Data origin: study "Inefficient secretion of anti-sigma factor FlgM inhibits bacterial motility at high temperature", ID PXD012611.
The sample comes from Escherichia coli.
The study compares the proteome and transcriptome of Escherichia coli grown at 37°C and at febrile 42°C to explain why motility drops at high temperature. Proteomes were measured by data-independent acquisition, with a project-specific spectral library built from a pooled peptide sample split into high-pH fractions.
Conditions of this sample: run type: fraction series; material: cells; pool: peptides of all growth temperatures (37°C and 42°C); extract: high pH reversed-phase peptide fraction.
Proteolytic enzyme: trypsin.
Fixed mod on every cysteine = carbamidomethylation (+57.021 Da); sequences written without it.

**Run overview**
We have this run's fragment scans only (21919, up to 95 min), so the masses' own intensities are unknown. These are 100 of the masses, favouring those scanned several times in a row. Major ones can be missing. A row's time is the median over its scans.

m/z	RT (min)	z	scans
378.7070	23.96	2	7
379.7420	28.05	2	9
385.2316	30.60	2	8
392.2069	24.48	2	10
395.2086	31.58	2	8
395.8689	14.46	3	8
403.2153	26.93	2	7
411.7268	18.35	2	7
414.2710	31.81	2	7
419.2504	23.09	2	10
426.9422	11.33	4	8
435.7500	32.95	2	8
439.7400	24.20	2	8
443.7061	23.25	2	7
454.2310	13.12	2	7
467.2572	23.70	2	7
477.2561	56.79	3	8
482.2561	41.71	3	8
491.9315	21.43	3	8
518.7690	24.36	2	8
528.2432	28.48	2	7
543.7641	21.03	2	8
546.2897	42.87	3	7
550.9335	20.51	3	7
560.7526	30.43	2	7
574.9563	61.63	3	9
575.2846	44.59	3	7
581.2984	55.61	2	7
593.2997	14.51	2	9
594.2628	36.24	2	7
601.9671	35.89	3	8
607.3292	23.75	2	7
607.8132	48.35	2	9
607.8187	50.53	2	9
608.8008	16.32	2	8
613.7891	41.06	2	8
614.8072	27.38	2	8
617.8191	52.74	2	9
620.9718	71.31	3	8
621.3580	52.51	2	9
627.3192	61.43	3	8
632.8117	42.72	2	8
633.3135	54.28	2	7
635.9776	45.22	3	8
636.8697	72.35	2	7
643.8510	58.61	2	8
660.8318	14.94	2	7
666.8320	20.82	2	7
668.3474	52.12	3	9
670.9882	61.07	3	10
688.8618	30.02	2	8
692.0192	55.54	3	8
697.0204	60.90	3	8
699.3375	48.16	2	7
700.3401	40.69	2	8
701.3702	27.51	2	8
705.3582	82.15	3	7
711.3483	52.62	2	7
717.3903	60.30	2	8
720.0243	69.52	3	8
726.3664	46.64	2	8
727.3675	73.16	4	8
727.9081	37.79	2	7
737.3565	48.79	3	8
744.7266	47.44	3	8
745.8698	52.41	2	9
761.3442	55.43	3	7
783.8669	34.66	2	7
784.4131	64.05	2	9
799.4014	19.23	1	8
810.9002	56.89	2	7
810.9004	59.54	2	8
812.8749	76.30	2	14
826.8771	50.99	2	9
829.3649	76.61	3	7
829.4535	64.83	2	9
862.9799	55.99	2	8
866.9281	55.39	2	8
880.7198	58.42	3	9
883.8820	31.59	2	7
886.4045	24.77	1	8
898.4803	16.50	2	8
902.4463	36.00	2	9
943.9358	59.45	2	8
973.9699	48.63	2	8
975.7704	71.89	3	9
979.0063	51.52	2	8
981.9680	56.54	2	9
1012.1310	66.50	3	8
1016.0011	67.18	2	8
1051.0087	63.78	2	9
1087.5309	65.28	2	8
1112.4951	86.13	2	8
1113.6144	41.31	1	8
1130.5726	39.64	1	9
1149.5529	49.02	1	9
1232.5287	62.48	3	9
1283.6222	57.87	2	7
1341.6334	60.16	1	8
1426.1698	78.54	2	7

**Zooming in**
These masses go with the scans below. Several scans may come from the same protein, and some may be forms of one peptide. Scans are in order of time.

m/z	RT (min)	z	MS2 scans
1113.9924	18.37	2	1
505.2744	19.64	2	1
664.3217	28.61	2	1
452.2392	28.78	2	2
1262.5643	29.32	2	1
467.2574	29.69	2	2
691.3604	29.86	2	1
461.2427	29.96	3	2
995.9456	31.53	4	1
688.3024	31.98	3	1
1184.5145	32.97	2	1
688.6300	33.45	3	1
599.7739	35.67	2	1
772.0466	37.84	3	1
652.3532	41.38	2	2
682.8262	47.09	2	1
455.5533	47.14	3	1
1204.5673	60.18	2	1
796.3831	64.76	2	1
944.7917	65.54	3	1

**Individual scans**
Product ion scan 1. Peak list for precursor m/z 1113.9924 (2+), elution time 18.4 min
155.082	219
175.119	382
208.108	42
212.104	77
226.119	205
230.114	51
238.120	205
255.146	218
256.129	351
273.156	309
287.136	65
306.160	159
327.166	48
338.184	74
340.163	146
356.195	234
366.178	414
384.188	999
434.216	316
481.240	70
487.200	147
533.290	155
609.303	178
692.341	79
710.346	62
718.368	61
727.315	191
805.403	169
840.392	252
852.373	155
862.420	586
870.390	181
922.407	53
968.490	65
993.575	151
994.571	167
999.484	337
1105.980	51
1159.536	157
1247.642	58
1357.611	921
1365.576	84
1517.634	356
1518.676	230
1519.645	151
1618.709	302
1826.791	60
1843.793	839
Leading candidate: PGTQPQTCPTCHGSGQVQMR (99%)
From: Chaperone protein DnaJ (dnaJ, P08622)
Assigned peaks:
175.119 y1
306.160 y2
434.216 y3
533.290 y4
718.368 y6
805.403 y7
862.420 y8
999.484 y9
1357.611 y12
1517.634 y13
1618.709 y14
1843.793 y16
922.407 y16^2+
155.082 b2
256.129 b3
384.188 b4
481.240 b5
609.303 b6
710.346 b7
870.390 b8
1365.576 b12
1826.791 y16-17
238.120 b3-18
366.178 b4-18
692.341 b7-18
852.373 b8-18
356.195 a4
212.104 internal TQ-18
226.119 internal QP
230.114 internal TQ
287.136 internal GTQ
327.166 internal TQP
487.200 internal PQTC

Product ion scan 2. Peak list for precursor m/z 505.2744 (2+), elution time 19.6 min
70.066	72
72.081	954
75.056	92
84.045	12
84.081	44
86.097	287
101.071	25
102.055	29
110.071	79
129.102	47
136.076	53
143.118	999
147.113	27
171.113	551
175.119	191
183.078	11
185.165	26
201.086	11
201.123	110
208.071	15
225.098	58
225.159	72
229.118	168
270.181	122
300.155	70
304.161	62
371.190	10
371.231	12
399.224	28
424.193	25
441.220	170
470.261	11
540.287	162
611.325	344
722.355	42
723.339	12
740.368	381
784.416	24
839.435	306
Leading candidate: GIVEAVHER (99%)
From: Small ribosomal subunit biogenesis GTPase RsgA (rsgA, P39286)
Assigned peaks:
175.119 y1
304.161 y2
441.220 y3
540.287 y4
611.325 y5
740.368 y6
839.435 y7
171.113 b2
270.181 b3
399.224 b4
470.261 b5
424.193 y3-17
722.355 y6-18
723.339 y6-17
143.118 a2
371.231 a4
183.078 internal EA-18
201.086 internal EA
201.123 internal VE-28
229.118 internal VE
300.155 internal VEA
72.081 immonium V
84.045 immonium E-18
86.097 immonium L/I
102.055 immonium E
110.071 immonium H

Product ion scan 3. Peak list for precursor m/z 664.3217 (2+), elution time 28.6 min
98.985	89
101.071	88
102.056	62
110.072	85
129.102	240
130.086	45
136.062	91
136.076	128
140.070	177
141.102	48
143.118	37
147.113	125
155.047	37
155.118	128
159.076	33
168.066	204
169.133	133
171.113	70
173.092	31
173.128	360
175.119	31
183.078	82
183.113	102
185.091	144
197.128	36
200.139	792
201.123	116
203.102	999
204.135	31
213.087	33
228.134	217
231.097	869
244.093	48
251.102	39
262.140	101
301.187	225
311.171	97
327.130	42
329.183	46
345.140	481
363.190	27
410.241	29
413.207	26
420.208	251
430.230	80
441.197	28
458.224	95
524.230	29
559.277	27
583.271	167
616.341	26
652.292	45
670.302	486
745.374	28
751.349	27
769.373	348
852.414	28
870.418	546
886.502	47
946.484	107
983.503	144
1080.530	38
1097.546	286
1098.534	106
Leading candidate: TENLTVSYGTDK (99%)
From: Fe(3+) dicitrate transport ATP-binding protein FecE (fecE, P15031)
Assigned peaks:
147.113 y1
262.140 y2
363.190 y3
420.208 y4
583.271 y5
670.302 y6
769.373 y7
870.418 y8
983.503 y9
1097.546 y10
231.097 b2
345.140 b3
458.224 b4
559.277 b5
745.374 b7
129.102 y1-18
130.086 y1-17
652.292 y6-18
852.414 y8-18
1080.530 y10-17
213.087 b2-18
327.130 b3-18
441.197 b4-17
203.102 a2
430.230 a4
159.076 internal GT
173.128 internal TV-28
183.113 internal TV-18
200.139 internal NL-28
201.123 internal TV
228.134 internal NL
244.093 internal EN
251.102 internal SY
311.171 internal NLT-18
329.183 internal NLT
102.056 immonium E
136.076 immonium Y

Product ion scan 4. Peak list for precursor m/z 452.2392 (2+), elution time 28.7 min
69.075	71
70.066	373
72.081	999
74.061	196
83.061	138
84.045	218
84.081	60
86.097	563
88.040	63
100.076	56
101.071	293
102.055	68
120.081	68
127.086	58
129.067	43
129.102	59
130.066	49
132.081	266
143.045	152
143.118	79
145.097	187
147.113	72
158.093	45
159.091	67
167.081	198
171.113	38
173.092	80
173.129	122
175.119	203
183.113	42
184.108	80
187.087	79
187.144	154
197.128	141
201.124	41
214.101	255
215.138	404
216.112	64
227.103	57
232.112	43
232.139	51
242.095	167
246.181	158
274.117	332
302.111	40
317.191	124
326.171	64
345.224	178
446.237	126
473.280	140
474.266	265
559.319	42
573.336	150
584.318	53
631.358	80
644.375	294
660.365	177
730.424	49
Leading candidate: QMAVEIGR (99%)
From: CTP synthase (pyrG, P0A7E7)
Assigned peaks:
175.119 y1
232.139 y2
345.224 y3
474.266 y4
573.336 y5
644.375 y6
158.093 y1-17
242.095 b2-18
101.071 a1
232.112 a2
72.081 immonium V
84.045 immonium E-18
86.097 immonium L/I
102.055 immonium E

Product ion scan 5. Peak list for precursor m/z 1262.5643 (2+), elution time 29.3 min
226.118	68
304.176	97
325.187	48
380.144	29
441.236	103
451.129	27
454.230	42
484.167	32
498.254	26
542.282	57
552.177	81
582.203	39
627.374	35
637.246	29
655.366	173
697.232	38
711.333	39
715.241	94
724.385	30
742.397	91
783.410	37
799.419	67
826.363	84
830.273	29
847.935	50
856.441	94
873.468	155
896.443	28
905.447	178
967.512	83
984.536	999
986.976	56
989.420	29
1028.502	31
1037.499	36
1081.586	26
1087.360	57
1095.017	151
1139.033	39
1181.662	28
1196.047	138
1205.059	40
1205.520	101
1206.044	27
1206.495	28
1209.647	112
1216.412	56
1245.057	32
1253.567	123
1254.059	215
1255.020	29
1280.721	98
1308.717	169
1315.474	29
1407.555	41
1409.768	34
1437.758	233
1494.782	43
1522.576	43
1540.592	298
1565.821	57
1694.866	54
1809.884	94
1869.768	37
Leading candidate: RFHTLSGGKPQVEGAEDYTDSDD (99%)
From: Macrodomain Ori protein (maoP, P0ADN4)
Assigned peaks:
451.129 y4
552.177 y5
715.241 y6
830.273 y7
1087.360 y10
1216.412 y11
1315.474 y12
1540.592 y14
1869.768 y18
304.176 b2
441.236 b3
542.282 b4
655.366 b5
742.397 b6
799.419 b7
856.441 b8
984.536 b9
1081.586 b10
1209.647 b11
1308.717 b12
1437.758 b13
1494.782 b14
1565.821 b15
783.410 b15^2+
1694.866 b16
847.935 b16^2+
1809.884 b17
905.447 b17^2+
986.976 b18^2+
1037.499 b19^2+
1095.017 b20^2+
1196.047 b22^2+
697.232 y6-18
1522.576 y14-18
724.385 b6-18
967.512 b9-17
896.443 b17-18^2+
1028.502 b19-18^2+
627.374 a5
1280.721 a12
1409.768 a13
1253.567 precursor-18^2+
1254.059 precursor-17^2+
226.118 internal PQ
325.187 internal PQV
380.144 internal DYT
454.230 internal PQVE

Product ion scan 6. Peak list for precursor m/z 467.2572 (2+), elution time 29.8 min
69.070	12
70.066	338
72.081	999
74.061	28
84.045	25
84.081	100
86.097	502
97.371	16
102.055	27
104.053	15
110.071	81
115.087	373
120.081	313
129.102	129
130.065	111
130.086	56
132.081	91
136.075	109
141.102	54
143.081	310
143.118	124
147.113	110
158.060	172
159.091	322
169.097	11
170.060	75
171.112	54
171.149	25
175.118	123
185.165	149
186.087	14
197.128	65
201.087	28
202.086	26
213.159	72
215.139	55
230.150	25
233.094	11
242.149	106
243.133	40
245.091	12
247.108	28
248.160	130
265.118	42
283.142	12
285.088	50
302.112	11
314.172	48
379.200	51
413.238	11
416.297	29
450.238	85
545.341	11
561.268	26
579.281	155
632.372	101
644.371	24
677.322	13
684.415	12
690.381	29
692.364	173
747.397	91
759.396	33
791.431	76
Leading candidate: AAVIEAMTK (99%)
From: Pyrroline-5-carboxylate reductase (proC, P0A9L8)
Assigned peaks:
147.113 y1
248.160 y2
379.200 y3
450.238 y4
579.281 y5
692.364 y6
791.431 y7
143.081 b2
242.149 b3
129.102 y1-18
130.086 y1-17
230.150 y2-18
561.268 y5-18
115.087 a2
143.118 internal AV-28
171.112 internal AV
185.165 internal VI-28
201.087 internal EA
213.159 internal VI
215.139 internal IE-28
233.094 internal MT
243.133 internal IE
314.172 internal IEA
413.238 internal AVIE
72.081 immonium V
74.061 immonium T
84.045 immonium E-18
84.081 immonium K-17
86.097 immonium L/I
102.055 immonium E
104.053 immonium M

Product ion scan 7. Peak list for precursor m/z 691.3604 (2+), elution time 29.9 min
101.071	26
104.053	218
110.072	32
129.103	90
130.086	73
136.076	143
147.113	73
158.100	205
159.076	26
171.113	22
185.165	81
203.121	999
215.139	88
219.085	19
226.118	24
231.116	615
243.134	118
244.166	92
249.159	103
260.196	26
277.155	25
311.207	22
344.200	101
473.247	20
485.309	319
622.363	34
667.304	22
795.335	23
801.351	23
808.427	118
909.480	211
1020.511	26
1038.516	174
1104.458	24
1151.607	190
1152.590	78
Leading candidate: MVLETGEHPGALK (99%)
From: Pyrroline-5-carboxylate reductase (proC, P0A9L8)
Assigned peaks:
147.113 y1
260.196 y2
485.309 y5
622.363 y6
808.427 y8
909.480 y9
1038.516 y10
1151.607 y11
231.116 b2
344.200 b3
473.247 b4
129.103 y1-18
130.086 y1-17
1020.511 y10-18
203.121 a2
159.076 internal TG
215.139 internal LE-28
226.118 internal PGA
243.134 internal LE
104.053 immonium M
110.072 immonium H

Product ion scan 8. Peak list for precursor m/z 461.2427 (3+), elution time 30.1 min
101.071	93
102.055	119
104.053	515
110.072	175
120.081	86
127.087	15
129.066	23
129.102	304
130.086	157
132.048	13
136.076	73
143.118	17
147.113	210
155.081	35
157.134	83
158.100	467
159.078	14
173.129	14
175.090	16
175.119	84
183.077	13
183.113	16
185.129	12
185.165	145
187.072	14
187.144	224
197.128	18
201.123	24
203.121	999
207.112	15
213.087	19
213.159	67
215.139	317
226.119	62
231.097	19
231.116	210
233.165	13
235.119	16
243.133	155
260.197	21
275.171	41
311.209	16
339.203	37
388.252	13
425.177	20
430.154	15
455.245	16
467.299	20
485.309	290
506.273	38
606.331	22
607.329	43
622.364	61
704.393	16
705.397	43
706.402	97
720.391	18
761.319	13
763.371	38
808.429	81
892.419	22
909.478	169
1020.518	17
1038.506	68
The same neutral mass as scan 7, in a different charge state and at about the same time. The peaks in common include that scan's b2, y1, y2, y5, y6, y8, y9 and y10.
Leading candidate: MVLETGEHPGALK (99%)
From: Pyrroline-5-carboxylate reductase (proC, P0A9L8)
Assigned peaks:
147.113 y1
260.197 y2
388.252 y4
485.309 y5
622.364 y6
808.429 y8
909.478 y9
455.245 y9^2+
1038.506 y10
231.116 b2
129.102 y1-18
130.086 y1-17
1020.518 y10-18
203.121 a2
101.071 internal GA-28
127.087 internal PG-28
129.066 internal GA
155.081 internal PG
157.134 internal AL-28
159.078 internal TG
185.129 internal AL
185.165 internal VL-28
187.072 internal GE
213.087 internal ET-18
213.159 internal VL
215.139 internal LE-28
226.119 internal PGA
231.097 internal ET
235.119 internal HP
243.133 internal LE
339.203 internal PGAL
425.177 internal TGEH
102.055 immonium E
104.053 immonium M
110.072 immonium H

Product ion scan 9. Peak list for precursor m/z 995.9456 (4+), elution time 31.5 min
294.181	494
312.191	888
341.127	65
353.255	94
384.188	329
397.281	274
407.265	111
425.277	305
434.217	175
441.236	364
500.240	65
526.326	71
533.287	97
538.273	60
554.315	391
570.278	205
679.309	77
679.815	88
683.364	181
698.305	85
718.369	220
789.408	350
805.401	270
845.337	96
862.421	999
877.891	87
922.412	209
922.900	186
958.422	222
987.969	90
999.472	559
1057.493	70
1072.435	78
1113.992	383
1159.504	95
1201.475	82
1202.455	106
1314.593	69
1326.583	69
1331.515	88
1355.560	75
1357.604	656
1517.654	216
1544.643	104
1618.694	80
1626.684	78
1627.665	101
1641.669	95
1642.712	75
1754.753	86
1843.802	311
Against scan 1, this peptide measures about 1753.78 Da heavier. Recurring here: scan 1's y7, y8, y9, y12, y13, y14, y16 and y16^2+.
Leading candidate: IPTLEECDVCHGSGAKPGTQPQTCPTCHGSGQVQMR (98%)
From: Chaperone protein DnaJ (dnaJ, P08622)
Assigned peaks:
434.217 y3
533.287 y4
718.369 y6
805.401 y7
862.421 y8
999.472 y9
500.240 y9^2+
1159.504 y10
1357.604 y12
679.309 y12^2+
1517.654 y13
1618.694 y14
1843.802 y16
922.412 y16^2+
1113.992 y20^2+
312.191 b3
425.277 b4
554.315 b5
683.364 b6
958.422 b8
1057.493 b9
1626.684 b15
1754.753 b16
877.891 b16^2+
294.181 b3-18
407.265 b4-18
397.281 a4
526.326 a5
384.188 internal PGTQ
441.236 internal PTLE
570.278 internal PTLEE
679.815 y12^2+ isotope

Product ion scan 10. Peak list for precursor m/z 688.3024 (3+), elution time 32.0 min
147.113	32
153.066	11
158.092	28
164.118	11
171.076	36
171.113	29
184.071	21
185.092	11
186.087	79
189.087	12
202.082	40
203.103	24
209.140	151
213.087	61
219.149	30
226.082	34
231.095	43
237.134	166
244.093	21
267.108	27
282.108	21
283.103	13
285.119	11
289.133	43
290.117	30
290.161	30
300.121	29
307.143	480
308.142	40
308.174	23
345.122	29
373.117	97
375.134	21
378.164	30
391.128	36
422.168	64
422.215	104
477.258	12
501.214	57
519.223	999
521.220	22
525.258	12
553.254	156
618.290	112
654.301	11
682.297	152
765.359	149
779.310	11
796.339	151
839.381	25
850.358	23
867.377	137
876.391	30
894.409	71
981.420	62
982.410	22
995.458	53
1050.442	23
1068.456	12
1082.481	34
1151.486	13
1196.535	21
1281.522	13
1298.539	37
Leading candidate: HVANMENANSTEFVPDCK (99%)
From: CTP synthase (pyrG, P0A7E7)
Assigned peaks:
147.113 y1
307.143 y2
422.168 y3
519.223 y4
618.290 y5
765.359 y6
894.409 y7
995.458 y8
1082.481 y9
1196.535 y10
237.134 b2
308.174 b3
422.215 b4
553.254 b5
682.297 b6
796.339 b7
867.377 b8
981.420 b9
1068.456 b10
1298.539 b12
289.133 y2-18
290.117 y2-17
501.214 y4-18
876.391 y7-18
290.161 b3-18
779.310 b7-17
850.358 b8-17
1050.442 b10-18
1151.486 b11-18
1281.522 b12-17
209.140 a2
525.258 a5
654.301 a6
839.381 a8
158.092 internal AN-28
171.076 internal ST-18
171.113 internal VA
184.071 internal NS-18
185.092 internal PD-28
186.087 internal AN
189.087 internal ST
202.082 internal NS
203.103 internal TE-28
213.087 internal PD
226.082 internal EN-18
231.095 internal TE
244.093 internal EN
373.117 internal PDC
375.134 internal NME
378.164 internal TEF

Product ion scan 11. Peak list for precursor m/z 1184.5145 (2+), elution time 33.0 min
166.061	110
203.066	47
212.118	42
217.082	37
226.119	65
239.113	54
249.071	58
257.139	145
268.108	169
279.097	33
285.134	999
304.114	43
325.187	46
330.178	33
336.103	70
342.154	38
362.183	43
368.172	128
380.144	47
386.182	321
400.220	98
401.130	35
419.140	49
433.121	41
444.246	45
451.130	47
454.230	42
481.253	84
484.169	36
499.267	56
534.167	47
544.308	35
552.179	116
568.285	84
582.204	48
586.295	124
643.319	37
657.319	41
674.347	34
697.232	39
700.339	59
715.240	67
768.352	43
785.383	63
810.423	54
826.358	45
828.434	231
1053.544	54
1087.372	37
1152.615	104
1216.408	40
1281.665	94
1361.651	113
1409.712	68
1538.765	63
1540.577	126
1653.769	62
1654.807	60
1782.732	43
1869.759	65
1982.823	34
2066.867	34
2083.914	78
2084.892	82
Relative to scan 5, this peptide measures about 156.10 Da lighter. Shared peaks include scan 5's y4, y5, y6, y10, y11, y14 and y18. Moved by the same mass: that scan's b3 to 285.134 (b2 here), b4 to 386.182 (b3 here), b5 to 499.267 (b4 here), b6 to 586.295 (b5 here), b7 to 643.319 (b6 here).
Leading candidate: FHTLSGGKPQVEGAEDYTDSDD (99%)
From: Macrodomain Ori protein (maoP, P0ADN4)
Assigned peaks:
249.071 y2
336.103 y3
451.130 y4
552.179 y5
715.240 y6
1087.372 y10
1216.408 y11
1540.577 y14
1782.732 y17
1869.759 y18
1982.823 y19
285.134 b2
386.182 b3
499.267 b4
586.295 b5
643.319 b6
700.339 b7
828.434 b8
1053.544 b10
1152.615 b11
1281.665 b12
1409.712 b14
1538.765 b15
1653.769 b16
433.121 y4-18
534.167 y5-18
697.232 y6-18
2066.867 y20-17
368.172 b3-18
481.253 b4-18
568.285 b5-18
810.423 b8-18
257.139 a2
203.066 internal DS
217.082 internal TD
226.119 internal PQ
239.113 internal HT
279.097 internal DY
304.114 internal TDS
325.187 internal PQV
330.178 internal SGGK
380.144 internal DYT
419.140 internal TDSD
454.230 internal PQVE

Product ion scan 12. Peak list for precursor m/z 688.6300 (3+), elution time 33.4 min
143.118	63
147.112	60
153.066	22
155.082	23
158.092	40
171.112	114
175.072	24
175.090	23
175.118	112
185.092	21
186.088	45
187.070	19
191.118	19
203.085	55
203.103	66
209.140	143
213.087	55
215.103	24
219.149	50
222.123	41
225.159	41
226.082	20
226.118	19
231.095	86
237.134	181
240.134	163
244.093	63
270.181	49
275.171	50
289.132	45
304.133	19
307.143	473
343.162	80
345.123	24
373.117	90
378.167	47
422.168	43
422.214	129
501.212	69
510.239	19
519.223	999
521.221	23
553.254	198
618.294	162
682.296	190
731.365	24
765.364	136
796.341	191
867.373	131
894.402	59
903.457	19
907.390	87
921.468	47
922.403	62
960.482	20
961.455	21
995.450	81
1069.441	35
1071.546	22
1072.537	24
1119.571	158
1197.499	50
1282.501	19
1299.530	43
Against scan 10, this peptide measures about 0.98 Da heavier. The peaks in common include scan 10's y1, y2, y3, y4, y5, y6, y7 and y8. Shifted by that mass: that scan's b10 to 1069.441, b12 to 1299.530, y10 to 1197.499.
Leading candidate: HVANMENAN(deam)STEFVPDCK (95%)
From: CTP synthase (pyrG, P0A7E7)
Assigned peaks:
147.112 y1
307.143 y2
422.168 y3
519.223 y4
618.294 y5
765.364 y6
894.402 y7
995.450 y8
1197.499 y10
237.134 b2
422.214 b4
553.254 b5
682.296 b6
796.341 b7
867.373 b8
1069.441 b10
1299.530 b12
289.132 y2-18
501.212 y4-18
1282.501 b12-17
209.140 a2
143.118 internal VA-28
158.092 internal AN-28
171.112 internal VA
185.092 internal PD-28
186.088 internal AN
187.070 internal AN(deam)
203.103 internal TE-28
213.087 internal PD
226.082 internal EN-18
231.095 internal TE
244.093 internal EN
373.117 internal PDC
378.167 internal TEF

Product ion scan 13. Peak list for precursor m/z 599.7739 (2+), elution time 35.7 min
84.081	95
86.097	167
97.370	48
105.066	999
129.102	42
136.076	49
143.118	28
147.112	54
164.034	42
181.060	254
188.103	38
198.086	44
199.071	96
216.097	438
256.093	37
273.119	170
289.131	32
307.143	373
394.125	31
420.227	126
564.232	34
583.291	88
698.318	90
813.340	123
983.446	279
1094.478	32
Leading candidate: SQGLDDYICK (99%)
From: CTP synthase (pyrG, P0A7E7)
Assigned peaks:
147.112 y1
307.143 y2
420.227 y3
583.291 y4
698.318 y5
813.340 y6
983.446 y8
216.097 b2
273.119 b3
129.102 y1-18
289.131 y2-18
1094.478 y9-17
198.086 b2-18
199.071 b2-17
256.093 b3-17
188.103 a2
394.125 internal DDY
84.081 immonium K-17
86.097 immonium L/I
136.076 immonium Y

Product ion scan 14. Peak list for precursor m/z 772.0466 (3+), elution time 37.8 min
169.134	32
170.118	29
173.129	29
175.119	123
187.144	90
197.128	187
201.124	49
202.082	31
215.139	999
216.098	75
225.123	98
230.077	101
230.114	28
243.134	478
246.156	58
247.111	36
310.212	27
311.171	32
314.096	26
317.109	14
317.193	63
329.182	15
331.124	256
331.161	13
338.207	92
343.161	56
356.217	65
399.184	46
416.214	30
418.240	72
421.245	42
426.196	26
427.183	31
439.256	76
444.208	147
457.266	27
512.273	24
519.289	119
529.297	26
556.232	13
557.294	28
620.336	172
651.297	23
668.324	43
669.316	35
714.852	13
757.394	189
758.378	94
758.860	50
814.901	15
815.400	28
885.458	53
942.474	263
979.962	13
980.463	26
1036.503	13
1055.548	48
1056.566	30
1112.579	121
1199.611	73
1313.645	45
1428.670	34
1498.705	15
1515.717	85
Leading candidate: EILTNDISDNSGLGQHTTTAAR (99%)
From: Small ribosomal subunit biogenesis GTPase RsgA (rsgA, P39286)
Assigned peaks:
175.119 y1
246.156 y2
317.193 y3
418.240 y4
519.289 y5
620.336 y6
757.394 y7
885.458 y8
942.474 y9
1112.579 y11
1199.611 y12
1313.645 y13
1428.670 y14
1515.717 y15
814.901 y16^2+
979.962 y19^2+
1036.503 y20^2+
243.134 b2
356.217 b3
457.266 b4
225.123 b2-18
338.207 b3-18
439.256 b4-18
668.324 b6-18
215.139 a2
173.129 internal IS-28
201.124 internal IS
202.082 internal NS
216.098 internal TN
230.077 internal ND
311.171 internal LTN-18
317.109 internal SDN
329.182 internal LTN
331.124 internal TND
343.161 internal NDI
444.208 internal LTND
815.400 y16^2+ isotope
980.463 y19^2+ isotope

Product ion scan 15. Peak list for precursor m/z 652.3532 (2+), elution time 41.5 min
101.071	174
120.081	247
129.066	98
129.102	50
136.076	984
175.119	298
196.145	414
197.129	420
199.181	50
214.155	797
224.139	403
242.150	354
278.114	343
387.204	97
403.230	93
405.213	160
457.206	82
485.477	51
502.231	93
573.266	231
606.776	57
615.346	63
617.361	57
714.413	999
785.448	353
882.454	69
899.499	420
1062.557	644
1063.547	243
Leading candidate: QLYNAPTIVER (99%)
From: CTP synthase (pyrG, P0A7E7)
Assigned peaks:
175.119 y1
403.230 y3
617.361 y5
714.413 y6
785.448 y7
899.499 y8
1062.557 y9
242.150 b2
405.213 b3
224.139 b2-18
387.204 b3-18
502.231 b4-17
573.266 b5-17
101.071 a1
214.155 a2
278.114 internal YN
136.076 immonium Y

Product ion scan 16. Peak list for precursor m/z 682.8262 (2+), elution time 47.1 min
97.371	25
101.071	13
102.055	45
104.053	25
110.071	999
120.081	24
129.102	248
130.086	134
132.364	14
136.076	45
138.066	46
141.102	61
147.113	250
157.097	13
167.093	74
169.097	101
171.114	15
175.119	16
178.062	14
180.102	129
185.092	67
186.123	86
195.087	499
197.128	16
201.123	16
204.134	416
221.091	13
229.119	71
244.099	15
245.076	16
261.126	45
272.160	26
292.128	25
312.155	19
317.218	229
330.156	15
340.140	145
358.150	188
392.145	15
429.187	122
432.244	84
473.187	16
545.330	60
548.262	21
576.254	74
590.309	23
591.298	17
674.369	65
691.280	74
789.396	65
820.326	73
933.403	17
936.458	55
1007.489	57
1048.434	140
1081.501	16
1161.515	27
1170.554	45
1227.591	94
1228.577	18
Leading candidate: HGYAFN(deam)ELDLGK (99%)
From: Macrodomain Ori protein (maoP, P0ADN4)
Assigned peaks:
147.113 y1
204.134 y2
317.218 y3
432.244 y4
545.330 y5
674.369 y6
789.396 y7
936.458 y8
1007.489 y9
1170.554 y10
1227.591 y11
195.087 b2
358.150 b3
429.187 b4
576.254 b5
691.280 b6
820.326 b7
933.403 b8
1048.434 b9
1161.515 b10
129.102 y1-18
130.086 y1-17
186.123 y2-18
340.140 b3-18
167.093 a2
330.156 a3
548.262 a5
171.114 internal LG
201.123 internal LD-28
221.091 internal GY
229.119 internal LD
245.076 internal N(deam)E
292.128 internal GYA
392.145 internal FN(deam)E
473.187 internal N(deam)ELD
102.055 immonium E
110.071 immonium H
120.081 immonium F
136.076 immonium Y

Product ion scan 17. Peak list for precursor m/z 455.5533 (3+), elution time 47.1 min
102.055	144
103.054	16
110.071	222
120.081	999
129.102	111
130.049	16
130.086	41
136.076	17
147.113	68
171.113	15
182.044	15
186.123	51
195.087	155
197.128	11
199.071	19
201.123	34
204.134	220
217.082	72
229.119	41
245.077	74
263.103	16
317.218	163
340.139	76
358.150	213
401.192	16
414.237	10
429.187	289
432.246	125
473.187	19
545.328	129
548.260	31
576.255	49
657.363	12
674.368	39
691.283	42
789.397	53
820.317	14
Same neutral mass as scan 16, at another charge and at about the same time. Recurring here: that scan's b7, y1, y2, y3, y4, y5, y6 and y7.
Leading candidate: HGYAFN(deam)ELDLGK (99%)
From: Macrodomain Ori protein (maoP, P0ADN4)
Assigned peaks:
147.113 y1
204.134 y2
317.218 y3
432.246 y4
545.328 y5
674.368 y6
789.397 y7
195.087 b2
358.150 b3
429.187 b4
576.255 b5
691.283 b6
820.317 b7
129.102 y1-18
130.086 y1-17
186.123 y2-18
414.237 y4-18
340.139 b3-18
401.192 a4
548.260 a5
171.113 internal LG
201.123 internal LD-28
217.082 internal N(deam)E-28
229.119 internal LD
245.077 internal N(deam)E
263.103 internal FN(deam)
473.187 internal N(deam)ELD
102.055 immonium E
110.071 immonium H
120.081 immonium F
136.076 immonium Y

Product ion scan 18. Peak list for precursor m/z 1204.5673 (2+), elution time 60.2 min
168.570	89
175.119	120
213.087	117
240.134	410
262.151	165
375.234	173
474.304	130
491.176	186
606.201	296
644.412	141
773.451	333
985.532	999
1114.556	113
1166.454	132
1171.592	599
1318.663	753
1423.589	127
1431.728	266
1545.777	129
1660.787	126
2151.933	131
Leading candidate: EKPDYDDNLFGEPDEGIVISR (99%)
From: Small ribosomal subunit biogenesis GTPase RsgA (rsgA, P39286)
Assigned peaks:
175.119 y1
262.151 y2
375.234 y3
474.304 y4
644.412 y6
773.451 y7
985.532 y9
1114.556 y10
1171.592 y11
1318.663 y12
1431.728 y13
1545.777 y14
1423.589 b12
240.134 b2-18
213.087 internal PD
491.176 internal PDYD
606.201 internal PDYDD

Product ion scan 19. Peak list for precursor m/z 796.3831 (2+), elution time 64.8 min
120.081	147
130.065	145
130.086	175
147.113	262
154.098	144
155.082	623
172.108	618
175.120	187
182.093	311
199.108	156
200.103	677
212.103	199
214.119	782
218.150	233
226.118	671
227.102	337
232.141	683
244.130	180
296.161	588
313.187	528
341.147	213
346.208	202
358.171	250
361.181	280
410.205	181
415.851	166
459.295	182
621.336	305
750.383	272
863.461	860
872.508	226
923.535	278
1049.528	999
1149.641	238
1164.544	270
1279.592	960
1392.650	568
Leading candidate: QALDDGELEFLEGR (99%)
From: Ubiquinone biosynthesis accessory factor UbiT (ubiT, P64601)
Assigned peaks:
175.120 y1
232.141 y2
361.181 y3
621.336 y5
750.383 y6
863.461 y7
1049.528 y9
1164.544 y10
1279.592 y11
1392.650 y12
200.103 b2
313.187 b3
182.093 b2-18
296.161 b3-17
410.205 b4-18
172.108 a2
120.081 immonium F

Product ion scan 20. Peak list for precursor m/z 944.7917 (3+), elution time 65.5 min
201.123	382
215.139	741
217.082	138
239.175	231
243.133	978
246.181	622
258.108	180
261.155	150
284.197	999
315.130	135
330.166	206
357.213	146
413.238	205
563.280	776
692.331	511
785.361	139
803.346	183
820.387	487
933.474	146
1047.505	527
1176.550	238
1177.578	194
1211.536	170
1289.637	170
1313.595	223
Leading candidate: unassigned

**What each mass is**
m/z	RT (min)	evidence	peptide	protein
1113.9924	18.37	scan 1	PGTQPQTCPTCHGSGQVQMR	dnaJ
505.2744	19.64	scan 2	GIVEAVHER	rsgA
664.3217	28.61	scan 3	TENLTVSYGTDK	fecE
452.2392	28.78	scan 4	QMAVEIGR	pyrG
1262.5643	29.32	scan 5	RFHTLSGGKPQVEGAEDYTDSDD	maoP
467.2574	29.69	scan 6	AAVIEAMTK	proC
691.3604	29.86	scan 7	MVLETGEHPGALK	proC
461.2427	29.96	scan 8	MVLETGEHPGALK	proC
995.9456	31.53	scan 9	IPTLEECDVCHGSGAKPGTQPQTCPTCHGSGQVQMR	dnaJ
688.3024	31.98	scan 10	HVANMENANSTEFVPDCK	pyrG
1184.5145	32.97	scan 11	FHTLSGGKPQVEGAEDYTDSDD	maoP
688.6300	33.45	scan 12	HVANMENAN(deam)STEFVPDCK	pyrG
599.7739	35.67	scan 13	SQGLDDYICK	pyrG
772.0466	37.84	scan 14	EILTNDISDNSGLGQHTTTAAR	rsgA
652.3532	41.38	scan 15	QLYNAPTIVER	pyrG
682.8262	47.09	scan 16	HGYAFN(deam)ELDLGK	maoP
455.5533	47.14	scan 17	HGYAFN(deam)ELDLGK	maoP
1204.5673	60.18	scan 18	EKPDYDDNLFGEPDEGIVISR	rsgA
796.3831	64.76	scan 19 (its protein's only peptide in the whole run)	QALDDGELEFLEGR	ubiT (rests on one peptide)
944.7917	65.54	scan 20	unknown	-

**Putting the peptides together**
- Scans 1 and 9: 2 peptides of Chaperone protein DnaJ (dnaJ, P08622). These scans cover residues 138-173 of its 376 residues.
- Scans 2, 14 and 18: 3 peptides of Small ribosomal subunit biogenesis GTPase RsgA (rsgA, P39286). These scans cover residues 27-47, 95-103 and 233-254 of its 350 residues.
- Scans 4, 10, 12, 13 and 15: 4 peptides of CTP synthase (pyrG, P0A7E7). These scans cover residues 159-166, 253-262, 392-409 and 456-466 of its 545 residues.
- Scans 5, 11, 16 and 17: 3 peptides of Macrodomain Ori protein (maoP, P0ADN4). These scans cover residues 38-49 and 90-112 of its 112 residues.
- Scans 6, 7 and 8: 2 peptides of Pyrroline-5-carboxylate reductase (proC, P0A9L8). These scans cover residues 214-226 and 250-258 of its 269 residues.